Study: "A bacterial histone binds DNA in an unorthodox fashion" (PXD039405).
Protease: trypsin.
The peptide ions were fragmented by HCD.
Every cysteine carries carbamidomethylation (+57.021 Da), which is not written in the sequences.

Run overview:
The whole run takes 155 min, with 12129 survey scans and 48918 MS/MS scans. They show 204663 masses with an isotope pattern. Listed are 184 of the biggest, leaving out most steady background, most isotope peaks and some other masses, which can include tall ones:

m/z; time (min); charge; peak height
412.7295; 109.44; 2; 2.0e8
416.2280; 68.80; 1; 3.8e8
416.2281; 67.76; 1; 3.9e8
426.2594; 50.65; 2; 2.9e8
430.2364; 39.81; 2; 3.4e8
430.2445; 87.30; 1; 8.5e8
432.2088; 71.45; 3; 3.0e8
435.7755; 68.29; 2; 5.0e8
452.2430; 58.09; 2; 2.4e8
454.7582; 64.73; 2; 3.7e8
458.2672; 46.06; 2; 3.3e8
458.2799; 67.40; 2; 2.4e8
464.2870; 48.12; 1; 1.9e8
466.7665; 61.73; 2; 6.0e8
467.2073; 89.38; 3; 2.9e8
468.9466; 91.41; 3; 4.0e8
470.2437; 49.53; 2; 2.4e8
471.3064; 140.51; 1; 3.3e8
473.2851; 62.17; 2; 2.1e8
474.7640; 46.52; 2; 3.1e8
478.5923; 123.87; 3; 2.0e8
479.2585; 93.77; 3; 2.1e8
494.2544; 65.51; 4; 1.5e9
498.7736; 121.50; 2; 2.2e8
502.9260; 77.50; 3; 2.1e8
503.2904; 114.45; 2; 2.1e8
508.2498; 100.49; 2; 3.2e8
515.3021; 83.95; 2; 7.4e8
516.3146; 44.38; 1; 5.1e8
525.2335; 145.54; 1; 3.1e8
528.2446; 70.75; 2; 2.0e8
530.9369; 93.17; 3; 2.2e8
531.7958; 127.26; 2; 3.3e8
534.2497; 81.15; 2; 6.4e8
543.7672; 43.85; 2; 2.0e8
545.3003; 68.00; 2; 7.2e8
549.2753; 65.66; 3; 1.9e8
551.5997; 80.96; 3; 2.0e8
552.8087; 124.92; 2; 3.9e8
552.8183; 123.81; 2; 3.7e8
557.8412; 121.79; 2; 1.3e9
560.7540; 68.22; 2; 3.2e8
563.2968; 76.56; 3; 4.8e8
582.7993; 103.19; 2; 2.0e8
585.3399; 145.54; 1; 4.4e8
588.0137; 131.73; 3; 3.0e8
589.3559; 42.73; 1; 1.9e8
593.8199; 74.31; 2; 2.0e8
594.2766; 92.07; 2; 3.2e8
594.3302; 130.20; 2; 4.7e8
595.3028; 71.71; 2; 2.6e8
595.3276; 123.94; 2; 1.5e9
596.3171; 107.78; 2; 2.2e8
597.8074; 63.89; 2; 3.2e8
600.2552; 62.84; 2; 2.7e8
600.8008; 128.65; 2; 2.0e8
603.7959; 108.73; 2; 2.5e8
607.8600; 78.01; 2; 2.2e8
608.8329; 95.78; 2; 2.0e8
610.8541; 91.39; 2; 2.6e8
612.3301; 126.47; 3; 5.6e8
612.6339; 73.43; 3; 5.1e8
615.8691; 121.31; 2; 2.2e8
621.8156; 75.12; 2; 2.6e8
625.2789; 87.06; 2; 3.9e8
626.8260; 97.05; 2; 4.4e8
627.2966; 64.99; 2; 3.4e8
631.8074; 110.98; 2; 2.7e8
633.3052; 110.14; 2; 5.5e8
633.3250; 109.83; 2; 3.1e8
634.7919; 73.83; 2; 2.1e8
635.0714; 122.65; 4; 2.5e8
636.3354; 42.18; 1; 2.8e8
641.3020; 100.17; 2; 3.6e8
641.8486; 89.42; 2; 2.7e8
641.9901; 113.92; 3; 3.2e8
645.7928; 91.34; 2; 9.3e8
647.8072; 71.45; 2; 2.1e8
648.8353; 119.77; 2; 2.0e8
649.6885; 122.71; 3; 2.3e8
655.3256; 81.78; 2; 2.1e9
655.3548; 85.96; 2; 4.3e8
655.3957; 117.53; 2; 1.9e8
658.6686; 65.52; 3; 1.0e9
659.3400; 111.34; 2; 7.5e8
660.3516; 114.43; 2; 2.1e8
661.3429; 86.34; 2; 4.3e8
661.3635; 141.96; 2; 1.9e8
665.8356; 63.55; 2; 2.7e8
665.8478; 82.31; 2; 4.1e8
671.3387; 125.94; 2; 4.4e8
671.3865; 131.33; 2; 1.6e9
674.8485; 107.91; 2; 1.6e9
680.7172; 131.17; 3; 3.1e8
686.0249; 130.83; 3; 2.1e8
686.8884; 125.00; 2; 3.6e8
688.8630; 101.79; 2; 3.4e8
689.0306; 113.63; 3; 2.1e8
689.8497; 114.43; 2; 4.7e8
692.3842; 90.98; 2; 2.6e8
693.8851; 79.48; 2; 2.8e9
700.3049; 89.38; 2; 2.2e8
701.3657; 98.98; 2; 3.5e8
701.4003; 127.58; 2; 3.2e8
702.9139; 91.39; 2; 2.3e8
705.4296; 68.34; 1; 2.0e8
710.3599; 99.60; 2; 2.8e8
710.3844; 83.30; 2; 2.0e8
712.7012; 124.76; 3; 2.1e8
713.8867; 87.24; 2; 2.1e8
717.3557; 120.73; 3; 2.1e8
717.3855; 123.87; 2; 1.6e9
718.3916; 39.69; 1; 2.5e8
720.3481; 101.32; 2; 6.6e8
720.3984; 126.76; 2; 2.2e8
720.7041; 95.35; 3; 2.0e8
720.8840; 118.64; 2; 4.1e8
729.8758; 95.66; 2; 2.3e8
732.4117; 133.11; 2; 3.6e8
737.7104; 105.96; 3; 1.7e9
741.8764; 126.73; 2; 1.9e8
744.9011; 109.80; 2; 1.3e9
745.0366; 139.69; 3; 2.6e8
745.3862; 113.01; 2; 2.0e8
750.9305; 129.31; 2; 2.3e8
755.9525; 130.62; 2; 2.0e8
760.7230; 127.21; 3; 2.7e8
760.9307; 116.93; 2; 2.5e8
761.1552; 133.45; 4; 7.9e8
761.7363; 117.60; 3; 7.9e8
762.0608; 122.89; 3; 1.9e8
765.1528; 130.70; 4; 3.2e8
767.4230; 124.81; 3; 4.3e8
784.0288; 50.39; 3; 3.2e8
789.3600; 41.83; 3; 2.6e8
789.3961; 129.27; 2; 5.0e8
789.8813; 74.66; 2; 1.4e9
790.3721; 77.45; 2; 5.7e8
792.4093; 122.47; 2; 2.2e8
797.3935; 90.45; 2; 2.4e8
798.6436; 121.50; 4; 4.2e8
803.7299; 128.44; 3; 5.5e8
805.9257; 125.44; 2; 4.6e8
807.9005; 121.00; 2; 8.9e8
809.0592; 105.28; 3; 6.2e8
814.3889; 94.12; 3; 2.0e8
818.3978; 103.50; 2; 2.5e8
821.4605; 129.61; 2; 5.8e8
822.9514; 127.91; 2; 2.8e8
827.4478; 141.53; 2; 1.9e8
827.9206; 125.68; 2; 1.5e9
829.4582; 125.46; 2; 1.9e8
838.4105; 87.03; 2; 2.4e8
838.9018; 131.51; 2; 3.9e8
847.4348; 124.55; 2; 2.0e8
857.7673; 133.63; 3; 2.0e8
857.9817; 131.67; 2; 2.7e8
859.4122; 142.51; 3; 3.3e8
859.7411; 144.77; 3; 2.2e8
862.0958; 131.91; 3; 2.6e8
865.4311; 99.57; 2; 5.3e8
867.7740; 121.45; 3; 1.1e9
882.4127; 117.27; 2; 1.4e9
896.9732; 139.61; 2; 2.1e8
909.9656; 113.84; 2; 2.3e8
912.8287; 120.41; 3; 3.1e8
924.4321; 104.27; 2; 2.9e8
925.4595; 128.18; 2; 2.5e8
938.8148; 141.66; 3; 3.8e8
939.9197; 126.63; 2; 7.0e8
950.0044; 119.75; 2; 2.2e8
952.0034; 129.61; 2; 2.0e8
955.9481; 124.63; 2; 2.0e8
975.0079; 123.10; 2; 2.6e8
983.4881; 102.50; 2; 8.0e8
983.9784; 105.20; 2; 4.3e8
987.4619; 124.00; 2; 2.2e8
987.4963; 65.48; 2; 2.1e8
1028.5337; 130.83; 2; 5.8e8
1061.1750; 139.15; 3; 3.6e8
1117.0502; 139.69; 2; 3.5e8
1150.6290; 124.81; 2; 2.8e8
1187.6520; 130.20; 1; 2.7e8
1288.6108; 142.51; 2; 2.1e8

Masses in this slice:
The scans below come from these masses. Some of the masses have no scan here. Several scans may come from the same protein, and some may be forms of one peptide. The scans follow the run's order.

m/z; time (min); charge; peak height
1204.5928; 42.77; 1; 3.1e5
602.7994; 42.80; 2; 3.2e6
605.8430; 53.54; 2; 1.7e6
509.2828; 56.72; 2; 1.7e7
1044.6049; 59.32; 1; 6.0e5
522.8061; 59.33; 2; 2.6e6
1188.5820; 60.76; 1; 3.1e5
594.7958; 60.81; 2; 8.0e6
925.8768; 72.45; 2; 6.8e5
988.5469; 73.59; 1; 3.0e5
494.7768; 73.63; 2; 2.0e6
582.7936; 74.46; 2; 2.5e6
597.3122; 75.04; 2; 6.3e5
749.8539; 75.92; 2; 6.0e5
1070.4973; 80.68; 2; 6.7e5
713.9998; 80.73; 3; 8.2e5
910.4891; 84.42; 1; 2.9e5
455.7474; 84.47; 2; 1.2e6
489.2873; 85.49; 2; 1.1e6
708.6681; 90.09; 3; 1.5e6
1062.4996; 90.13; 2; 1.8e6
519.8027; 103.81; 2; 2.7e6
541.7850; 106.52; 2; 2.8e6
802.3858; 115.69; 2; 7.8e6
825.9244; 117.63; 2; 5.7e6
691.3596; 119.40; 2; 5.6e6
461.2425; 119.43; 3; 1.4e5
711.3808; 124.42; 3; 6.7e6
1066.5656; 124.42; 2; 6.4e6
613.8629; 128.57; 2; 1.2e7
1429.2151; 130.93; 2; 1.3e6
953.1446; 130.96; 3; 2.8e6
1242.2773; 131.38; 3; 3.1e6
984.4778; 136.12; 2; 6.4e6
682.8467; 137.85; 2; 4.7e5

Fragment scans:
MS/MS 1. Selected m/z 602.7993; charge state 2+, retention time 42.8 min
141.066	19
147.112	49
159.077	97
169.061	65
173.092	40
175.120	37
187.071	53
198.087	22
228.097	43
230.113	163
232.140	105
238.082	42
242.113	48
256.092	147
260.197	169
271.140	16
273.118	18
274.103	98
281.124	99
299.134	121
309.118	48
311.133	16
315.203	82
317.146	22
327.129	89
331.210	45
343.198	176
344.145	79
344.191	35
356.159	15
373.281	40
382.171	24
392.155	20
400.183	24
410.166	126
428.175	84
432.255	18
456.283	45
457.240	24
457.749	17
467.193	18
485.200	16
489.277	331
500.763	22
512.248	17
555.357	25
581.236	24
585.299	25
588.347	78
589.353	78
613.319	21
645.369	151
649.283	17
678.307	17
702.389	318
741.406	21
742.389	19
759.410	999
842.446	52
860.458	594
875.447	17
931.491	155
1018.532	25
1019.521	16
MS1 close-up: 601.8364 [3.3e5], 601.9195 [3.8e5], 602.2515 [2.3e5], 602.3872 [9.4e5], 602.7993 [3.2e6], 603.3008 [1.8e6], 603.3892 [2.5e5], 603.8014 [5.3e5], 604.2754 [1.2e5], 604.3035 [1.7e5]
Peaks accounted for: {"y1": 175.120, "y2": 232.140, "y3": 331.210, "y4": 432.255, "y5": 489.277, "y6": 588.347, "y7": 645.369, "y8": 702.389, "y9": 759.410, "y10": 860.458, "y11": 931.491, "y12": 1018.532, "b2": 187.071, "b3": 274.103, "y9-H2O": 741.406, "y9-NH3": 742.389, "y10-H2O": 842.446, "y11-H2O^2": 457.240, "y12-H2O^2": 500.763, "b2-H2O": 169.061, "b3-H2O": 256.092, "b4-H2O": 327.129, "b5-H2O": 428.175, "b6-H2O": 485.200, "a2": 159.077, "int. AT": 173.092, "int. ATG": 230.113, "int. GGGV": 271.140, "int. TGGG": 273.118, "int. GSAT": 317.146}
Candidates, best first:
* EGSATGGGVGTVGR [99%]

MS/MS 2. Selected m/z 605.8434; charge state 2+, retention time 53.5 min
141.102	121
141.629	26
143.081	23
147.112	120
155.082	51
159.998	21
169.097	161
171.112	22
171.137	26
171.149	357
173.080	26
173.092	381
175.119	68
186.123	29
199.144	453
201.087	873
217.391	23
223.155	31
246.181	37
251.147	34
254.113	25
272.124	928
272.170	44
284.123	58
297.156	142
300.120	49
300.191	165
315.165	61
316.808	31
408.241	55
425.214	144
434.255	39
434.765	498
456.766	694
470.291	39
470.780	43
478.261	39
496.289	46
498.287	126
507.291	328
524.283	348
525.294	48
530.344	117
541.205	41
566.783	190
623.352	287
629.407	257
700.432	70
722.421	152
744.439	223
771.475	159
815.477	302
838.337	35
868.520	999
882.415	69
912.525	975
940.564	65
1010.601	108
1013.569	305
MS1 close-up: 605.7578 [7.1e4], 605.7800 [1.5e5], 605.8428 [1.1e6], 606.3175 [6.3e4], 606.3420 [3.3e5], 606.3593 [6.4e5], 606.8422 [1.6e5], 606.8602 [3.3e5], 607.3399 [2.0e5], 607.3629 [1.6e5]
Peaks accounted for: {"y1": 147.112, "y2": 246.181, "y6": 700.432, "y7": 771.475, "y8": 868.520, "y8^2": 434.765, "y9^2": 470.291, "y10": 1010.601, "b2": 201.087, "b3": 272.124, "b3-H2O": 254.113, "a2": 173.092, "int. PAQ": 297.156, "int. PAQQ": 425.214, "int. PAQQV": 524.283, "int. PAQQVV": 623.352}
Candidates, best first:
* AEAAPAQQVVVK [99%]

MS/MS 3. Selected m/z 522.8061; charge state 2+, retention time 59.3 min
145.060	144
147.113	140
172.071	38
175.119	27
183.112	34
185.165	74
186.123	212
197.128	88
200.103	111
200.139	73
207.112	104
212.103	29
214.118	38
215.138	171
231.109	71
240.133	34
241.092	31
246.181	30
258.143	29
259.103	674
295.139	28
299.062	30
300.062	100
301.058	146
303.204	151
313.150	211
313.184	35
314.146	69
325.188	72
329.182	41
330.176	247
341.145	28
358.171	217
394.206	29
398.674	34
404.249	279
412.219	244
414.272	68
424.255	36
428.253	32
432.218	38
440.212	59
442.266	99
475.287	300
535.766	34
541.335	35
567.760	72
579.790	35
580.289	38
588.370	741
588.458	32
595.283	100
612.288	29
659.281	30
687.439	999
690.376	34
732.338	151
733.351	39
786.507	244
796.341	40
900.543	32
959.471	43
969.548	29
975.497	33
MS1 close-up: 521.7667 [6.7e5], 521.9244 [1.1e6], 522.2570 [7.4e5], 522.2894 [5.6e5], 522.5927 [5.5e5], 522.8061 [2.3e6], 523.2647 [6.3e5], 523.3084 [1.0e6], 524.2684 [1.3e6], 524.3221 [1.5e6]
Peaks accounted for: {"y1": 147.113, "y2": 246.181, "y3": 303.204, "y4": 404.249, "y5": 475.287, "y6": 588.370, "y7": 687.439, "y8": 786.507, "y9": 900.543, "b2": 145.060, "b3": 259.103, "b4": 358.171, "y9-NH3^2": 442.266, "b3-H2O": 241.092, "b4-NH3": 341.145, "b5-NH3": 440.212, "a3": 231.109, "a4": 330.176, "int. GN": 172.071, "int. NV-CO": 186.123, "int. NV": 214.118, "int. TGV-H2O": 240.133, "int. TGV": 258.143, "int. NVV": 313.184, "int. ATGV": 329.182}
Candidates, best first:
* SGNVVIATGVK [99%]

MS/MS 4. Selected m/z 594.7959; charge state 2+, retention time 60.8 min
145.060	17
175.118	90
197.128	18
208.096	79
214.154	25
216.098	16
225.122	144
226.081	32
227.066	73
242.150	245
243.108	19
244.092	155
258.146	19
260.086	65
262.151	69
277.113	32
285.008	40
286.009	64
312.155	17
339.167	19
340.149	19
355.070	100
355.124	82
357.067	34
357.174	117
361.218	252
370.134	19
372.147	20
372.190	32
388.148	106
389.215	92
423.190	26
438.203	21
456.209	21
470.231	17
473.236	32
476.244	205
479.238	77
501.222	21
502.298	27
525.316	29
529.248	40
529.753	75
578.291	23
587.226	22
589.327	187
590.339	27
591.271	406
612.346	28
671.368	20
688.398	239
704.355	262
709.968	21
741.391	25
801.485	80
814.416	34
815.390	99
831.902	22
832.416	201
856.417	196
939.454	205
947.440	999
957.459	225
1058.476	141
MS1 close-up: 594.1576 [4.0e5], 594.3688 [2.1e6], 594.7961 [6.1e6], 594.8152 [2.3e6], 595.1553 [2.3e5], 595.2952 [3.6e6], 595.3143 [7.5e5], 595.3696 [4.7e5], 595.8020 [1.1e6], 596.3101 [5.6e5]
Peaks accounted for: {"y1": 175.118, "y2": 262.151, "y3": 361.218, "y4": 476.244, "y5": 591.271, "y6": 704.355, "y7": 832.416, "y8": 947.440, "b2": 242.150, "b3": 357.174, "y7-NH3": 815.390, "y9-NH3": 1058.476, "y9-H2O^2": 529.248, "b2-NH3": 225.122, "b3-H2O": 339.167, "b3-NH3": 340.149, "a2": 214.154, "int. QD-CO": 216.098, "int. QD": 244.092}
Candidates, best first:
* LQDQIDDVSR [90%]
* LQDQLDDVSR [10%]
These differ only by I and L, which have the same mass.

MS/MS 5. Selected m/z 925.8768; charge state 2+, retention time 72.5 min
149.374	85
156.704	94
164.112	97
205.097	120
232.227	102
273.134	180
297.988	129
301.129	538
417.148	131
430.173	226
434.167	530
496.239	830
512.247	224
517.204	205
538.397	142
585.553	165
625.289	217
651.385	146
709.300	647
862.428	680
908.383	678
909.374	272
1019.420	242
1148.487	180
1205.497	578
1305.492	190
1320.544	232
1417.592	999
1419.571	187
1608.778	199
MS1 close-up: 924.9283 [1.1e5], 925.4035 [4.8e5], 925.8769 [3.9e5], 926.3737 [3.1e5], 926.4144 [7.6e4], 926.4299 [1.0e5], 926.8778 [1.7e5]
Peaks accounted for: {"y4": 512.247, "y9": 1148.487, "y10": 1205.497, "y11": 1320.544, "y12": 1417.592, "y12^2": 709.300, "b2": 205.097, "b4": 434.167, "b3-H2O": 301.129}
Candidates, best first:
* FGNDPDGENTYESSYR [90%]

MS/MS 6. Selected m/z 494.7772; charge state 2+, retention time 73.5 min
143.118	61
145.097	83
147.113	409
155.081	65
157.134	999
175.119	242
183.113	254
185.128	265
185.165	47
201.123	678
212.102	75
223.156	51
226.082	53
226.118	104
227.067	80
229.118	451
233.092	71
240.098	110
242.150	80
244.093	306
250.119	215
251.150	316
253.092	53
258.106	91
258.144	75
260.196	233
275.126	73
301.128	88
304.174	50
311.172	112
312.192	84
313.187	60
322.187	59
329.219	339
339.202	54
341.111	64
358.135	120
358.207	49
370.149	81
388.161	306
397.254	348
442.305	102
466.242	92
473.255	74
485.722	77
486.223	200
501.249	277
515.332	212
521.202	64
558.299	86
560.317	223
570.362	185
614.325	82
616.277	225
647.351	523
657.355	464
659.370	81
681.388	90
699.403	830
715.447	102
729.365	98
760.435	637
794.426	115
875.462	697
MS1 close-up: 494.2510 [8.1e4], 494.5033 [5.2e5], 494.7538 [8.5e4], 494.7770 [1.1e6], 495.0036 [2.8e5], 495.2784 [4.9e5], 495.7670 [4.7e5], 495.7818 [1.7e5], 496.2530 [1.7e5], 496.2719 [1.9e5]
Peaks accounted for: {"y1": 147.113, "y2": 260.196, "y3": 397.254, "y4": 560.317, "y5": 647.351, "y6": 760.435, "y7": 875.462, "b2": 229.118, "a2": 201.123, "int. SYH-H2O": 370.149, "int. SYH": 388.161}
Candidates, best first:
* IDLSYHLK [99%]

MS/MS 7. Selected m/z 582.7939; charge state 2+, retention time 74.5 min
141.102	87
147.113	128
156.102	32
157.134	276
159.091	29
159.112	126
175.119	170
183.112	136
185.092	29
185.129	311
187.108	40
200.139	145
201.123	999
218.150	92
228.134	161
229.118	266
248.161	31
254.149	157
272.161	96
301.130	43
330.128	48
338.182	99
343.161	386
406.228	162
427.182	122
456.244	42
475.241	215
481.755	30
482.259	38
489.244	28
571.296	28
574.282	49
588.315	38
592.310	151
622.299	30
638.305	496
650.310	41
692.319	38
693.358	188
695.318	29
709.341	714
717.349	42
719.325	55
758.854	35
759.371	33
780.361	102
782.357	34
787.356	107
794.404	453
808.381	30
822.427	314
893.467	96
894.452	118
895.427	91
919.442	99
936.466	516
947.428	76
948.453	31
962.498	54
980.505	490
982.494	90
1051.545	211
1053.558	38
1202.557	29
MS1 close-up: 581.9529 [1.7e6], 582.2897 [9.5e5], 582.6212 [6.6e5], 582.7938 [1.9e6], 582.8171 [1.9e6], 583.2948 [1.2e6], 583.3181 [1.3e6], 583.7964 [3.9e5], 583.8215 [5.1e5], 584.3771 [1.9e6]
Peaks accounted for: {"y1": 175.119, "y2": 338.182, "y3": 475.241, "y4": 638.305, "y5": 709.341, "y6": 822.427, "y7": 936.466, "b2": 229.118, "b3": 343.161, "b4": 456.244, "y5-NH3": 692.319, "y7-NH3": 919.442, "a2": 201.123, "parent-NH3^2": 574.282, "int. IN-CO": 200.139, "int. IN": 228.134, "int. YH": 301.130}
Candidates, best first:
* DINLAYHYR [90%]
* DLNLAYHYR [10%]
These differ only by I and L, which have the same mass.
Another precursor seems to contribute: IASVTTWGTTK [z=2] - y1 147.113, b2 185.129, y2 248.161, b3 272.161, y4 406.228, y5 592.310, y6 693.358, y7 794.404, y8 893.467, y9 980.505, y10 1051.545

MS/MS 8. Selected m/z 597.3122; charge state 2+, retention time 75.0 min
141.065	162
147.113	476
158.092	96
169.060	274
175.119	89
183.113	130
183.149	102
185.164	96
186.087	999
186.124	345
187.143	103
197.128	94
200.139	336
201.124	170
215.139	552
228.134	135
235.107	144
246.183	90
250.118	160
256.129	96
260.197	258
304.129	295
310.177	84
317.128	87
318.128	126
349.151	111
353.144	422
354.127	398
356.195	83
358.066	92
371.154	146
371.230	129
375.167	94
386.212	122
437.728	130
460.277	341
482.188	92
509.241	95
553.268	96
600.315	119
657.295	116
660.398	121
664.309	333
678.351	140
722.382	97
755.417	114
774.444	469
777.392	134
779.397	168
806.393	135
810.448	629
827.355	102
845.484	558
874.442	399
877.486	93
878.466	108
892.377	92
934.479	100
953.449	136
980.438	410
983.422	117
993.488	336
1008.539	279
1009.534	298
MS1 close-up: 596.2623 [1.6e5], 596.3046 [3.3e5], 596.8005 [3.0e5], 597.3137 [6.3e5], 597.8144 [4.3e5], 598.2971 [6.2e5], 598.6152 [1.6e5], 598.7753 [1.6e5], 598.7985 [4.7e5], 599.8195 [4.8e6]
Peaks accounted for: {"y1": 147.113, "y2": 260.197, "y4": 460.277, "y6": 660.398, "y7": 774.444, "y8": 845.484, "y9": 1008.539, "b2": 186.087, "b3": 349.151, "y3-H2O": 371.230, "b2-NH3": 169.060, "a2": 158.092, "y9 isotope": 1009.534}
Candidates, best first:
* ANYANSIAEIK [99%]

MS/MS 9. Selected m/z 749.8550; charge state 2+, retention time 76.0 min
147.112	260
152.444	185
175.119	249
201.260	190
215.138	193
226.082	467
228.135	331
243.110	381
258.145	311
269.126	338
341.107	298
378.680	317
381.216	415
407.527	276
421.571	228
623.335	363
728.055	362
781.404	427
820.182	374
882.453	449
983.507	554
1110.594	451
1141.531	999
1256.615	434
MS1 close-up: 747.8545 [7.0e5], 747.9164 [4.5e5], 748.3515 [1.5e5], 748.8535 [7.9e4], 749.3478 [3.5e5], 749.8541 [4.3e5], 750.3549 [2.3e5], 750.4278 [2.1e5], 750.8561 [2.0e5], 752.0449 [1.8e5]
Peaks accounted for: {"y1": 147.112, "y3": 381.216, "y5": 623.335, "y7": 781.404, "y8": 882.453, "y9": 983.507, "y12": 1256.615, "b2": 243.110, "b2-NH3": 226.082, "b3-NH3": 341.107}
Candidates, best first:
* NQDSATTSALEFSK [99%]

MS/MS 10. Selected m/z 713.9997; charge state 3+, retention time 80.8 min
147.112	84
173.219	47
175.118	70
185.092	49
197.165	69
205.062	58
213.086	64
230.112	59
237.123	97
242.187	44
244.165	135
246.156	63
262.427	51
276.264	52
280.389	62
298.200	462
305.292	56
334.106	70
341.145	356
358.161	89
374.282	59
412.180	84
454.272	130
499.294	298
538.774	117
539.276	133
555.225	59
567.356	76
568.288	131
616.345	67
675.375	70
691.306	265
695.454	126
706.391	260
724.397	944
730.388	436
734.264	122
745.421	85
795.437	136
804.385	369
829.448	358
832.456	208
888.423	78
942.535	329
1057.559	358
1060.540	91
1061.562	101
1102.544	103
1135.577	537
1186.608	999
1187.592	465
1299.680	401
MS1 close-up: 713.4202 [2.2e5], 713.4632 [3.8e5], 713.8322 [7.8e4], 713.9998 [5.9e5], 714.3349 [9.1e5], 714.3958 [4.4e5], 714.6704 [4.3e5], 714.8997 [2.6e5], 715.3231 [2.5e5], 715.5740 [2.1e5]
Peaks accounted for: {"y1": 147.112, "y2": 244.165, "y7": 724.397, "y8": 795.437, "y11": 1135.577, "y11^2": 568.288, "b2": 205.062, "b3": 334.106, "b7": 734.264, "y7-H2O": 706.391, "int. PDQ": 341.145, "int. APDQ": 412.180}
Candidates, best first:
* GM[Oxidation]EGDIDVTAPDQAPQGPTPK [90%]
Another precursor seems to contribute: KIEDLVNEQIAR [z=2] - y1 175.118, b2 242.187, y2 246.156, y7 829.448, y8 942.535, y9 1057.559, y10 1186.608, y11 1299.680

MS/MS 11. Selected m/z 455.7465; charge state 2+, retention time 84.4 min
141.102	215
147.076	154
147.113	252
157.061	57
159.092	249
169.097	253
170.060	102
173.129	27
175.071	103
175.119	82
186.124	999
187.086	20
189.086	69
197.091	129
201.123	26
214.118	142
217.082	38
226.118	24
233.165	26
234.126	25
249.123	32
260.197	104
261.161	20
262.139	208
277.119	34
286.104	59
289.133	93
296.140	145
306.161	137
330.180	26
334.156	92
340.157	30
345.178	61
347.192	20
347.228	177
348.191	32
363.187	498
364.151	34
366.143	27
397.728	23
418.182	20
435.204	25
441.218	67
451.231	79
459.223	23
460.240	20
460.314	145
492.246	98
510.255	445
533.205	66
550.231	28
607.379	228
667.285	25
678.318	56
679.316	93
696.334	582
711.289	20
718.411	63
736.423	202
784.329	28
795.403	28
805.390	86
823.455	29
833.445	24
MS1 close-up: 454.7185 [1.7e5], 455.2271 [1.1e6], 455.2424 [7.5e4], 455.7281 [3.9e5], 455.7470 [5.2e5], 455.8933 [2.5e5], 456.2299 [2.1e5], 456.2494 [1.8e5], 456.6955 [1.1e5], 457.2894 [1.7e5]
Peaks accounted for: {"y1": 147.113, "y2": 260.197, "y3": 347.228, "y4": 460.314, "y5": 607.379, "y6": 736.423, "y7": 823.455, "b2": 175.071, "y6-H2O": 718.411, "b2-H2O": 157.061, "b3-H2O": 286.104, "a2": 147.076, "int. FLS-H2O": 330.180, "int. FLS": 348.191, "int. SEF": 364.151}
Candidates, best first:
* SSEFLSLK [99%]
Another precursor seems to contribute: NVWFTDK [z=2] - b2 214.118, y2 262.139, y3 363.187, y4 510.255, y5 696.334, y6 795.403

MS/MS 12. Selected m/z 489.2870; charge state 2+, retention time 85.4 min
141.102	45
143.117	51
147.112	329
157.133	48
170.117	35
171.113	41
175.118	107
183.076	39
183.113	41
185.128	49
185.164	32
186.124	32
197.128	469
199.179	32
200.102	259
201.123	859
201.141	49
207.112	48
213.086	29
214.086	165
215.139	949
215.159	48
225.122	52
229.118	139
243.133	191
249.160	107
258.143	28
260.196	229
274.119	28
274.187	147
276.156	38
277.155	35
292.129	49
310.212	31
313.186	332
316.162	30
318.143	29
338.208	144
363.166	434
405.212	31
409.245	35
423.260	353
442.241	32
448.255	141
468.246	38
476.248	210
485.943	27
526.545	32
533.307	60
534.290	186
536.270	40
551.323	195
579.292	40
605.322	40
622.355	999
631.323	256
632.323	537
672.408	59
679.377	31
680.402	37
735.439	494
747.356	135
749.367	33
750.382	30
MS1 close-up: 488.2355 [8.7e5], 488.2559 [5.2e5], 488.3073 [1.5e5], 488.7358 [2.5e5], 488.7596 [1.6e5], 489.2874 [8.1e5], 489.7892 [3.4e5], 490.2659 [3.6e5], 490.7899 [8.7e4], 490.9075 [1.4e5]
Peaks accounted for: {"y1": 147.112, "y2": 260.196, "y3": 423.260, "y4": 551.323, "y5": 622.355, "y6": 735.439, "b2": 243.133, "y4-H2O": 533.307, "y4-NH3": 534.290, "y5-NH3": 605.322, "b2-H2O": 225.122, "b3-H2O": 338.208, "b4-H2O": 409.245, "a2": 215.139, "int. IA-CO": 157.133, "int. IA": 185.128, "int. AQ": 200.102, "int. YI-CO": 249.160, "int. YI": 277.155, "int. QY": 292.129, "int. IAQ": 313.186, "int. AQY": 363.166, "int. QYI": 405.212, "int. IAQY": 476.248}
Candidates, best first:
* EIIAQYIK [99%]

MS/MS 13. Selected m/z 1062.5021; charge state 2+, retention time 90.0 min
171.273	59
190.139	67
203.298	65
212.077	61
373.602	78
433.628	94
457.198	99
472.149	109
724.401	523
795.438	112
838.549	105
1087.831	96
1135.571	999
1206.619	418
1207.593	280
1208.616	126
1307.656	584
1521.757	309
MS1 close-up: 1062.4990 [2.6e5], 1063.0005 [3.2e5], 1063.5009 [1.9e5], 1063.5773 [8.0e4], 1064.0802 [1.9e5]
Against scan 10, this peptide measures about 15.99 Da lighter. The peaks in common include that scan's y7, y8 and y11.
Peaks accounted for: {"y7": 724.401, "y8": 795.438, "y11": 1135.571, "y12": 1206.619, "y13": 1307.656, "y15": 1521.757, "b5-H2O": 472.149}
Candidates, best first:
* GMEGDIDVTAPDQAPQGPTPK [90%]

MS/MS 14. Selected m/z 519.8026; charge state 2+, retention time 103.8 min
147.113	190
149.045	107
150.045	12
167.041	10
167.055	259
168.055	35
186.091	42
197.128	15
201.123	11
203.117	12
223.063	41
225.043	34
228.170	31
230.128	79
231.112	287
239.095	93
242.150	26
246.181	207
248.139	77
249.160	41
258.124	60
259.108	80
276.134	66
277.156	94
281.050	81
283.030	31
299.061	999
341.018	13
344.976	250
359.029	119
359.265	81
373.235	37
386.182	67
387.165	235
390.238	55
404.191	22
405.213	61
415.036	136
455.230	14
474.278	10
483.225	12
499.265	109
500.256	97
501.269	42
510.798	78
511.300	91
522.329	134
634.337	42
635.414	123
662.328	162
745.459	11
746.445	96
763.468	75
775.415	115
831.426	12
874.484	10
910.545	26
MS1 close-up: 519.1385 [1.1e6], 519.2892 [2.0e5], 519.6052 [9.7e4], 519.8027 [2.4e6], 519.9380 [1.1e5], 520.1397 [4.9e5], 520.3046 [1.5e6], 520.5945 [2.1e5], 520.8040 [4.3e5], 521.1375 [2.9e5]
Peaks accounted for: {"y1": 147.113, "y2": 246.181, "y3": 359.265, "y4": 522.329, "y5": 635.414, "y6": 763.468, "y7": 910.545, "b2": 276.134, "b3": 404.191, "y2-H2O": 228.170, "y6-NH3": 746.445, "b2-H2O": 258.124, "b2-NH3": 259.108, "b3-H2O": 386.182, "b3-NH3": 387.165, "b4-H2O": 499.265, "b5-H2O": 662.328, "b6-H2O": 775.415, "b7-H2O": 874.484, "a2": 248.139, "parent-H2O^2": 510.798, "int. LYI": 390.238, "int. QLY": 405.213, "parent-H2O^2 isotope": 511.300}
Candidates, best first:
* QFQLYIVK [99%]

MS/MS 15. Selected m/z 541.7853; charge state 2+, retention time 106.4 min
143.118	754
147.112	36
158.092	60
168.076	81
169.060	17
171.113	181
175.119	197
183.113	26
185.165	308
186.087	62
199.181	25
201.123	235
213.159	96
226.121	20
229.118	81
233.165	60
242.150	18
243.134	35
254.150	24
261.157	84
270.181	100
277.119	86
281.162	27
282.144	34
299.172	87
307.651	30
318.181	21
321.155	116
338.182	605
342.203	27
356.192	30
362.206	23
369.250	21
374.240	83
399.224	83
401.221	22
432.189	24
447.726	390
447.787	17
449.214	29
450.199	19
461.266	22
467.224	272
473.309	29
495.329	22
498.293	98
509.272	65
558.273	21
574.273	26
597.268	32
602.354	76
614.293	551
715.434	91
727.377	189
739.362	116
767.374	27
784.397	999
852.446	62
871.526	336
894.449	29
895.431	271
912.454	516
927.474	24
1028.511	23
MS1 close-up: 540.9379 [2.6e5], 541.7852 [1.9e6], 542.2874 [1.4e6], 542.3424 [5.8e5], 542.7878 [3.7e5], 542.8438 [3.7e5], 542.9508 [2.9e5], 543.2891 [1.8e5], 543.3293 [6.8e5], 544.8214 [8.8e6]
Peaks accounted for: {"y1": 175.119, "y2": 338.182, "y3": 467.224, "y4": 614.293, "y4^2": 307.651, "y5": 727.377, "y6": 784.397, "y7": 912.454, "b2": 171.113, "b3": 299.172, "b4": 356.192, "y1-NH3": 158.092, "y2-NH3": 321.155, "y3-H2O": 449.214, "y3-NH3": 450.199, "y4-NH3": 597.268, "y6-NH3": 767.374, "y7-H2O": 894.449, "y7-NH3": 895.431, "y7-H2O^2": 447.726, "b3-H2O": 281.162, "b3-NH3": 282.144, "a2": 143.118, "int. QG": 186.087, "int. LF-CO": 233.165, "int. IQ": 242.150, "int. LF": 261.157, "int. FE": 277.119, "int. GLF": 318.181}
Candidates, best first:
* GIQGLFEYR [99%]
Another precursor seems to contribute: DIITEFGGTK [z=2] - y1 147.112, b2 229.118, b3 342.203, y4 362.206, y5 509.272, y7 739.362, y8 852.446

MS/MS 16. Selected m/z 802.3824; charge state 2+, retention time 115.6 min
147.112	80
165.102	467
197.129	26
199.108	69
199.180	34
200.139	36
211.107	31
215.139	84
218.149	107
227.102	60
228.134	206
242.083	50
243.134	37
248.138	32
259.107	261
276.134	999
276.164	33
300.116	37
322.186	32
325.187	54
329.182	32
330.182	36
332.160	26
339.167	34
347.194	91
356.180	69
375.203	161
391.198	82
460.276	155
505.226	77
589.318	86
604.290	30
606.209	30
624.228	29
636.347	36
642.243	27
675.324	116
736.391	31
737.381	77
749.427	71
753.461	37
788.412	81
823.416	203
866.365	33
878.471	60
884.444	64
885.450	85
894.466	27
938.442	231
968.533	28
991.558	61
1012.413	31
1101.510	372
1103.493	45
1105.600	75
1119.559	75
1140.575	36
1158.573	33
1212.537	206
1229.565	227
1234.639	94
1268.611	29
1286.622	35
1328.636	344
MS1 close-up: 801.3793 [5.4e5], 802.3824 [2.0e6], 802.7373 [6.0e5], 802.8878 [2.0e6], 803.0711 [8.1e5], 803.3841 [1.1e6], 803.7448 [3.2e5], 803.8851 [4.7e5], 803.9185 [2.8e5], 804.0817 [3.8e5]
Peaks accounted for: {"y1": 147.112, "y2": 218.149, "y3": 347.194, "y4": 460.276, "y5": 589.318, "y6": 736.391, "y7": 823.416, "y8": 938.442, "y9": 1101.510, "y10": 1229.565, "y11": 1328.636, "b2": 276.134, "b3": 375.203, "y2-H2O": 200.139, "y3-H2O": 329.182, "y10-NH3": 1212.537, "b2-NH3": 259.107, "a2": 248.138, "int. EL-CO": 215.139, "int. QV": 228.134, "int. EL": 243.134, "int. VQY": 391.198}
Candidates, best first:
* FQVQYDSFELEAK [99%]

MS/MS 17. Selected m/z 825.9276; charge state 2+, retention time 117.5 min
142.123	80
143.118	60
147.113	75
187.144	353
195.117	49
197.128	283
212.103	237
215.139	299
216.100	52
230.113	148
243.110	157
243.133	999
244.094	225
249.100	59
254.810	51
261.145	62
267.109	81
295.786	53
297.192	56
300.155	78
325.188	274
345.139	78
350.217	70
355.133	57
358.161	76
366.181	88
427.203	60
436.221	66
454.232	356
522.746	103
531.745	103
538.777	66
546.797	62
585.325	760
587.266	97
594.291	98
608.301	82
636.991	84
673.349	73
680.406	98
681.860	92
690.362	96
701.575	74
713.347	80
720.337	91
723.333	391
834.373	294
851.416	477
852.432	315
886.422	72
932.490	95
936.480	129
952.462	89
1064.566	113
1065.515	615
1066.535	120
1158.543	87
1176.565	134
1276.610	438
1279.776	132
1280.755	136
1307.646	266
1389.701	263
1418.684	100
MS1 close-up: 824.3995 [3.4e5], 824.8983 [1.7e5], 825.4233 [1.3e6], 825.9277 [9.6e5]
Peaks accounted for: {"y2": 261.145, "y6": 585.325, "y8": 851.416, "y12": 1307.646, "b2": 215.139, "b5": 587.266, "b8": 936.480, "b9": 1065.515, "b12": 1276.610, "b13": 1389.701, "y2-H2O": 243.133, "y9-H2O": 932.490, "y13-NH3": 1418.684, "b2-H2O": 197.128, "b3-H2O": 325.188, "a2": 187.144, "int. PGG": 212.103, "int. TQ": 230.113, "int. QD": 244.094, "int. HE-H2O": 249.100, "int. HE": 267.109, "int. GLE": 300.155, "int. TQD": 345.139, "int. LVH": 350.217, "int. DEL": 358.161, "int. PGGLE": 454.232}
Candidates, best first:
* ITQDELVHEPGGLEL selected as M+1 [99%]

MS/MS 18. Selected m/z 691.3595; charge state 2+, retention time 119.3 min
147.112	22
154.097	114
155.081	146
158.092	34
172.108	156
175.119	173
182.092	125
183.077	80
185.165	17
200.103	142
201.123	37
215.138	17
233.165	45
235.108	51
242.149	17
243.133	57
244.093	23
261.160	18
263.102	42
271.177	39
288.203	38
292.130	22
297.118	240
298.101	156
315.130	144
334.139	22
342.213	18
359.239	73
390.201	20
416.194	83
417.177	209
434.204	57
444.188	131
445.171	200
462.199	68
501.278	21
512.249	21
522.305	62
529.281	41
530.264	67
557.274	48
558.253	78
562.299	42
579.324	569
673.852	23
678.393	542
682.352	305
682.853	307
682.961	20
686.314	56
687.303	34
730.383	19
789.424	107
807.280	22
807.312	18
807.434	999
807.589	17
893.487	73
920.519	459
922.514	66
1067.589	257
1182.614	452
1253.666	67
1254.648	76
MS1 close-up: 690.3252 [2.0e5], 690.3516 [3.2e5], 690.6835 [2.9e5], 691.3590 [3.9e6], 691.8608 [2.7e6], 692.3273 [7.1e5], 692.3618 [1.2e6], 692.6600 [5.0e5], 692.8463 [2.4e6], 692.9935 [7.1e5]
Peaks accounted for: {"y1": 175.119, "y2": 288.203, "y3": 359.239, "y4": 522.305, "y5": 579.324, "y6": 678.393, "y7": 807.434, "y8": 920.519, "y9": 1067.589, "y10": 1182.614, "b2": 200.103, "b3": 315.130, "b4": 462.199, "y1-NH3": 158.092, "y2-NH3": 271.177, "y3-NH3": 342.213, "y5-NH3": 562.299, "y7-H2O": 789.424, "b2-H2O": 182.092, "b2-NH3": 183.077, "b3-H2O": 297.118, "b3-NH3": 298.101, "b4-H2O": 444.188, "b4-NH3": 445.171, "b5-H2O": 557.274, "b5-NH3": 558.253, "b6-H2O": 686.314, "b6-NH3": 687.303, "a2": 172.108, "a4": 434.204, "parent-H2O^2": 682.352, "int. IE-CO": 215.138, "int. FI-CO": 233.165, "int. YA": 235.108, "int. IE": 243.133, "int. FI": 261.160, "int. DF": 263.102, "int. GYA": 292.130, "int. ADF": 334.139, "int. FIE": 390.201, "parent-H2O^2 isotope": 682.853}
Candidates, best first:
* QADFIEVGYALR [99%]

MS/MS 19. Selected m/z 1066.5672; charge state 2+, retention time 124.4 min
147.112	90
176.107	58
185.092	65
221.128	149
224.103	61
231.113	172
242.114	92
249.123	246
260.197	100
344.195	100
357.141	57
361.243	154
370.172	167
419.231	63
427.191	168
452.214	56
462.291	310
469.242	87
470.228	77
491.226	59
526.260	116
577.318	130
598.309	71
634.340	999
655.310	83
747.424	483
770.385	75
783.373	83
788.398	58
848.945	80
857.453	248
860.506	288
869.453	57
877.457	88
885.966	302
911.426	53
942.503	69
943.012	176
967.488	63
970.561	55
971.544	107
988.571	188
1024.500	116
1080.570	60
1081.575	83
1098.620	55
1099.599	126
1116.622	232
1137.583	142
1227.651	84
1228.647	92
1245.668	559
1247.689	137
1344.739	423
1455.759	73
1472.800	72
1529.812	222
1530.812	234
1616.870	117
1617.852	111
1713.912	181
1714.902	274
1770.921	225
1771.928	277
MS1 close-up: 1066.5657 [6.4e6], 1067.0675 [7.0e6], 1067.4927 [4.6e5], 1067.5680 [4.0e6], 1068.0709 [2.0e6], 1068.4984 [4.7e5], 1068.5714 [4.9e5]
Peaks accounted for: {"y1": 147.112, "y2": 260.197, "y3": 361.243, "y4": 462.291, "y5": 577.318, "y6": 634.340, "y7": 747.424, "y8": 860.506, "y9": 988.571, "y10": 1116.622, "y11": 1245.668, "y12": 1344.739, "y13": 1472.800, "y14": 1529.812, "y15": 1616.870, "y16": 1713.912, "y16^2": 857.453, "y17": 1770.921, "y17^2": 885.966, "y18^2": 942.503, "b2": 249.123, "b4": 419.231, "b8": 788.398, "y9-H2O": 970.561, "y9-NH3": 971.544, "y10-H2O": 1098.620, "y10-NH3": 1099.599, "y11-H2O": 1227.651, "y11-NH3": 1228.647, "y13-NH3": 1455.759, "y16-NH3^2": 848.945, "y17-NH3^2": 877.457, "b2-H2O": 231.113, "b3-H2O": 344.195, "b8-H2O": 770.385, "b9-H2O": 869.453, "a2": 221.128, "int. PS": 185.092, "int. GPS-H2O": 224.103, "int. GPS": 242.114, "int. PSGQ": 370.172, "int. PSGQV": 469.242, "y14 isotope": 1530.812, "y16 isotope": 1714.902, "y17 isotope": 1771.928}
Candidates, best first:
* FTIGPSGQVEQQLIGDTTLK [99%]

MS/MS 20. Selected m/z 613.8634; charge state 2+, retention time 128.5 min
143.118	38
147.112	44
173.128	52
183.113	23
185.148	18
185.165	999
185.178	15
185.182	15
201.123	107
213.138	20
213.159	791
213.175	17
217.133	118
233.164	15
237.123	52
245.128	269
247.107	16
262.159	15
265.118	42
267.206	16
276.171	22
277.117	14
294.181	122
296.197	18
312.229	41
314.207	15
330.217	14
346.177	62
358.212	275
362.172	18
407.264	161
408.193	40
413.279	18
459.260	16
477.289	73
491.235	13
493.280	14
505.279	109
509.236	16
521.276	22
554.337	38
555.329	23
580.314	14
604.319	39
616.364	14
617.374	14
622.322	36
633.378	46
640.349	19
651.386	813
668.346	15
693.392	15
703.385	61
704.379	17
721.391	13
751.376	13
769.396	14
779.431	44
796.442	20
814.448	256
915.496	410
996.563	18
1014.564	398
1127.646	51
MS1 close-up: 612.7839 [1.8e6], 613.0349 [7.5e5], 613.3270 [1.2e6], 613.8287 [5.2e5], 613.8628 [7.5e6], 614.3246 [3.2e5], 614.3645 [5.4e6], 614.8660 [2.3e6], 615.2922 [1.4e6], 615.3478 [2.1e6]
Peaks accounted for: {"y1": 147.112, "y2": 294.181, "y3": 407.264, "y4": 554.337, "y5": 651.386, "y6": 814.448, "y7": 915.496, "y8": 1014.564, "y9": 1127.646, "b2": 213.159, "b3": 312.229, "b4": 413.279, "y2-H2O": 276.171, "y8-H2O": 996.563, "a2": 185.165, "int. VT-CO": 173.128, "int. VT-H2O": 183.113, "int. VT": 201.123, "int. PF-CO": 217.133, "int. TY-CO": 237.123, "int. PF": 245.128, "int. TY-H2O": 247.107, "int. TY": 265.118, "int. LVT-H2O": 296.197, "int. LVT": 314.207, "int. PFL": 358.212, "int. TYP": 362.172, "int. YPF": 408.193, "int. PFLF": 505.279, "int. TYPF": 509.236, "int. YPFL": 521.276}
Candidates, best first:
* VLVTYPFLFK [99%]

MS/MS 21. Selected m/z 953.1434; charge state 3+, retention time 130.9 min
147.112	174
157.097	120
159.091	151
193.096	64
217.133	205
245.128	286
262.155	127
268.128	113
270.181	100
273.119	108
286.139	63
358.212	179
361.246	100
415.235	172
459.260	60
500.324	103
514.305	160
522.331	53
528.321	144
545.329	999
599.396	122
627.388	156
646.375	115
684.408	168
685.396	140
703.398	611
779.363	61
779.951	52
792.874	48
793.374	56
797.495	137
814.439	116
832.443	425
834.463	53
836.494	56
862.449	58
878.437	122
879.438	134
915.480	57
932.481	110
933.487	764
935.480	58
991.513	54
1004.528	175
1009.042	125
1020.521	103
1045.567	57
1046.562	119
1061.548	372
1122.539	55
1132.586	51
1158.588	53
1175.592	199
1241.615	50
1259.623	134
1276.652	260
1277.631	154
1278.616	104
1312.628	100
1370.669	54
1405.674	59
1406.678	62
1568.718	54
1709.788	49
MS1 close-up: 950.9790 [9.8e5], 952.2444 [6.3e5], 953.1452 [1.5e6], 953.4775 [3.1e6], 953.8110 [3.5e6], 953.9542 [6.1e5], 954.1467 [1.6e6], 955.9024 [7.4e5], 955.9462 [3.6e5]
Peaks accounted for: {"y1": 147.112, "y3": 361.246, "y5": 545.329, "y6": 646.375, "y7": 703.398, "y8": 832.443, "y9": 933.487, "y10": 1004.528, "y11": 1061.548, "y12": 1175.592, "y13": 1276.652, "y14": 1405.674, "b2": 157.097, "b3": 270.181, "b5": 514.305, "b6": 627.388, "b7": 684.408, "b8": 797.495, "y7-H2O": 685.396, "y8-H2O": 814.439, "y9-H2O": 915.480, "y13-NH3": 1259.623, "y17-NH3": 1709.788, "b9-H2O": 836.494, "int. PF-CO": 217.133, "int. PF": 245.128, "int. TPS-H2O": 268.128, "int. TNG": 273.119, "int. TPS": 286.139, "int. LPF": 358.212, "int. PFLG": 415.235, "int. PFLGL": 528.321, "y14 isotope": 1406.678}
Candidates, best first:
* GVLPFLGLGGGYTGYETNGATEGTPSTIK [99%]

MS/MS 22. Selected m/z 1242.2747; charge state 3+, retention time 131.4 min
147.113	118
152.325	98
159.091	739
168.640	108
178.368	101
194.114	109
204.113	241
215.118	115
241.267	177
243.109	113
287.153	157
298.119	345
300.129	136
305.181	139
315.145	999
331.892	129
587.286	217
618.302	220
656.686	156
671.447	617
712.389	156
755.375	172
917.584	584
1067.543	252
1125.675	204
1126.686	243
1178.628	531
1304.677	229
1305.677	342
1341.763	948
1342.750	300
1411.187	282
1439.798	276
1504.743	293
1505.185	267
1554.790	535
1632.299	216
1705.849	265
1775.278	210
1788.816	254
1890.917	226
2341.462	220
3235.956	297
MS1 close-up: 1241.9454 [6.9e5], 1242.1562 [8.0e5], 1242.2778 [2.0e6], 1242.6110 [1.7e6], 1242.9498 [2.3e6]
Peaks accounted for: {"y1": 147.113, "y6": 671.447, "y8": 917.584, "y10": 1125.675, "y13": 1439.798, "y19^2": 1067.543, "y27^2": 1504.743, "y30^2": 1632.299, "y31^2": 1705.849, "b2": 315.145, "b5": 618.302, "b2-NH3": 298.119, "a2": 287.153, "int. NQ": 243.109, "int. GNQ": 300.129, "imm W": 159.091, "y10 isotope": 1126.686}
Candidates, best first:
* WQFGVVGNQLYNQGEN[Deamidated]YTADQADAHFVGLQLLK [25%]
* WQFGVVGN[Deamidated]QLYNQGENYTADQADAHFVGLQLLK [25%]
* WQFGVVGNQLYN[Deamidated]QGENYTADQADAHFVGLQLLK [20%]
The fragments leave the site open.

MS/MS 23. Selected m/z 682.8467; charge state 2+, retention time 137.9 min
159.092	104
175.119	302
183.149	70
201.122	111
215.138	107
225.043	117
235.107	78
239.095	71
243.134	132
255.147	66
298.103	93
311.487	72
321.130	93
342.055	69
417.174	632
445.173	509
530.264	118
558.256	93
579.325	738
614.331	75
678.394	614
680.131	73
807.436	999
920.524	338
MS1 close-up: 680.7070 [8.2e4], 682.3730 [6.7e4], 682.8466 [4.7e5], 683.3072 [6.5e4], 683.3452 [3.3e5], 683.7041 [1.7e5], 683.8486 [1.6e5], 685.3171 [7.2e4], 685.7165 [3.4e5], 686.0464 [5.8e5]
Compared with scan 18, this peptide measures about 17.03 Da lighter. The peaks in common include that scan's y1, y5, y6, y7 and y8. Moved by the same mass: that scan's b3 to 298.103, b4 to 445.173.
Peaks accounted for: {"y1": 175.119, "y5": 579.325, "y6": 678.394, "y7": 807.436, "y8": 920.524, "b3": 298.103, "b4": 445.173, "b5": 558.256, "a4": 417.174, "a5": 530.264, "int. IE-CO": 215.138, "int. YA": 235.107, "int. IE": 243.134}
Candidates, best first:
* [Gln->pyro-Glu]-QADFIEVGYALR [99%]

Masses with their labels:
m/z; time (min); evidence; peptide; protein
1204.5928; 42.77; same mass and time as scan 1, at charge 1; EGSATGGGVGTVGR; AgmX/PglI C-terminal domain-containing protein (Q6MMZ3)
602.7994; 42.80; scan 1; EGSATGGGVGTVGR; AgmX/PglI C-terminal domain-containing protein (Q6MMZ3)
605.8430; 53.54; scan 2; AEAAPAQQVVVK; AgmX/PglI C-terminal domain-containing protein (Q6MMZ3)
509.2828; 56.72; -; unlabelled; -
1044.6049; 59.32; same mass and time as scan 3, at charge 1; SGNVVIATGVK; AgmX/PglI C-terminal domain-containing protein (Q6MMZ3)
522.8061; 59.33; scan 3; SGNVVIATGVK; AgmX/PglI C-terminal domain-containing protein (Q6MMZ3)
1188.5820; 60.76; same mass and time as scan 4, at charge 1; LQDQIDDVSR; Type II secretion system protein J (Q6MMN8)
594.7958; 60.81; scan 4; LQDQIDDVSR; Type II secretion system protein J (Q6MMN8)
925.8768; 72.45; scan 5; FGNDPDGENTYESSYR; Peptidase C1A papain C-terminal domain-containing protein (Q6MHR6)
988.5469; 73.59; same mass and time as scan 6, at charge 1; IDLSYHLK; yhfA
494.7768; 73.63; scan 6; IDLSYHLK; yhfA
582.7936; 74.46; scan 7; DINLAYHYR; Type II secretion system protein J (Q6MMN8)
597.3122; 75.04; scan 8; ANYANSIAEIK; Peptidase C1A papain C-terminal domain-containing protein (Q6MHR6)
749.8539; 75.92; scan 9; NQDSATTSALEFSK; Outer membrane protein (Q6MPH1)
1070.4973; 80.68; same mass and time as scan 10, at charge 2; GM[Oxidation]EGDIDVTAPDQAPQGPTPK; yhfA
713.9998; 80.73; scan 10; GM[Oxidation]EGDIDVTAPDQAPQGPTPK; yhfA
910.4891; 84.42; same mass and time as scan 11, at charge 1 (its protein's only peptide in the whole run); SSEFLSLK; rnpA (rests on one peptide)
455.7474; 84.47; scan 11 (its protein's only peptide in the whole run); SSEFLSLK; rnpA (rests on one peptide)
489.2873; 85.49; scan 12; EIIAQYIK; AgmX/PglI C-terminal domain-containing protein (Q6MMZ3)
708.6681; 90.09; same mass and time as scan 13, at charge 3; GMEGDIDVTAPDQAPQGPTPK; yhfA
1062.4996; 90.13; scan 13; GMEGDIDVTAPDQAPQGPTPK; yhfA
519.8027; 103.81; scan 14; QFQLYIVK; AgmX/PglI C-terminal domain-containing protein (Q6MMZ3)
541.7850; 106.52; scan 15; GIQGLFEYR; AgmX/PglI C-terminal domain-containing protein (Q6MMZ3)
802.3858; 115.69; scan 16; FQVQYDSFELEAK; yhfA
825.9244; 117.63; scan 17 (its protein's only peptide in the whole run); ITQDELVHEPGGLEL selected as M+1; Uncharacterized protein (Q6MKE0) (rests on one peptide)
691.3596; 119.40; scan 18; QADFIEVGYALR; Type II secretion system protein J (Q6MMN8)
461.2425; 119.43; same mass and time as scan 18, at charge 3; QADFIEVGYALR; Type II secretion system protein J (Q6MMN8)
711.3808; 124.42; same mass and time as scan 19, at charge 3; FTIGPSGQVEQQLIGDTTLK; AgmX/PglI C-terminal domain-containing protein (Q6MMZ3)
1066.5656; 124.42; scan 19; FTIGPSGQVEQQLIGDTTLK; AgmX/PglI C-terminal domain-containing protein (Q6MMZ3)
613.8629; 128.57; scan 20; VLVTYPFLFK; AgmX/PglI C-terminal domain-containing protein (Q6MMZ3)
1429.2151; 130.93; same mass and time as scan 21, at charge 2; GVLPFLGLGGGYTGYETNGATEGTPSTIK; Outer membrane protein (Q6MPH1)
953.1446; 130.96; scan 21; GVLPFLGLGGGYTGYETNGATEGTPSTIK; Outer membrane protein (Q6MPH1)
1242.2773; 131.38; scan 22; WQFGVVGNQLYNQGEN[Deamidated]YTADQADAHFVGLQLLK (only a guess); Outer membrane protein (Q6MPH1), if the peptide is right
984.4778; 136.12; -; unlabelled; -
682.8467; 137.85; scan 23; [Gln->pyro-Glu]-QADFIEVGYALR; Type II secretion system protein J (Q6MMN8)

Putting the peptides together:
- Scans 1, 2, 3, 12, 14, 15, 19 and 20: 8 peptides of AgmX/PglI C-terminal domain-containing protein (Bd1476, Q6MMZ3). These scans cover residues 46-54, 120-127, 252-263, 309-319, 345-358, 396-403, 431-450 and 476-485 of its 488 residues.
- Scans 4, 7, 18 and 23: 3 peptides of Type II secretion system protein J (Bd1588, Q6MMN8). These scans cover residues 42-51, 62-70 and 154-165 of its 294 residues.
- Scans 5 and 8: 2 peptides of Peptidase C1A papain C-terminal domain-containing protein (Bd3474, Q6MHR6). These scans cover residues 94-109 and 254-264 of its 365 residues.
- Scans 6, 10, 13 and 16: 3 peptides of Osmotically inducible protein OsmC (yhfA, Q6MNU5). These scans cover residues 19-39, 61-73 and 87-94 of its 148 residues.
- Scans 9 and 21: 2 peptides of Outer membrane protein (Bd0883, Q6MPH1). These scans cover residues 19-32 and 41-69 of its 368 residues. Scan 22 may belong here too.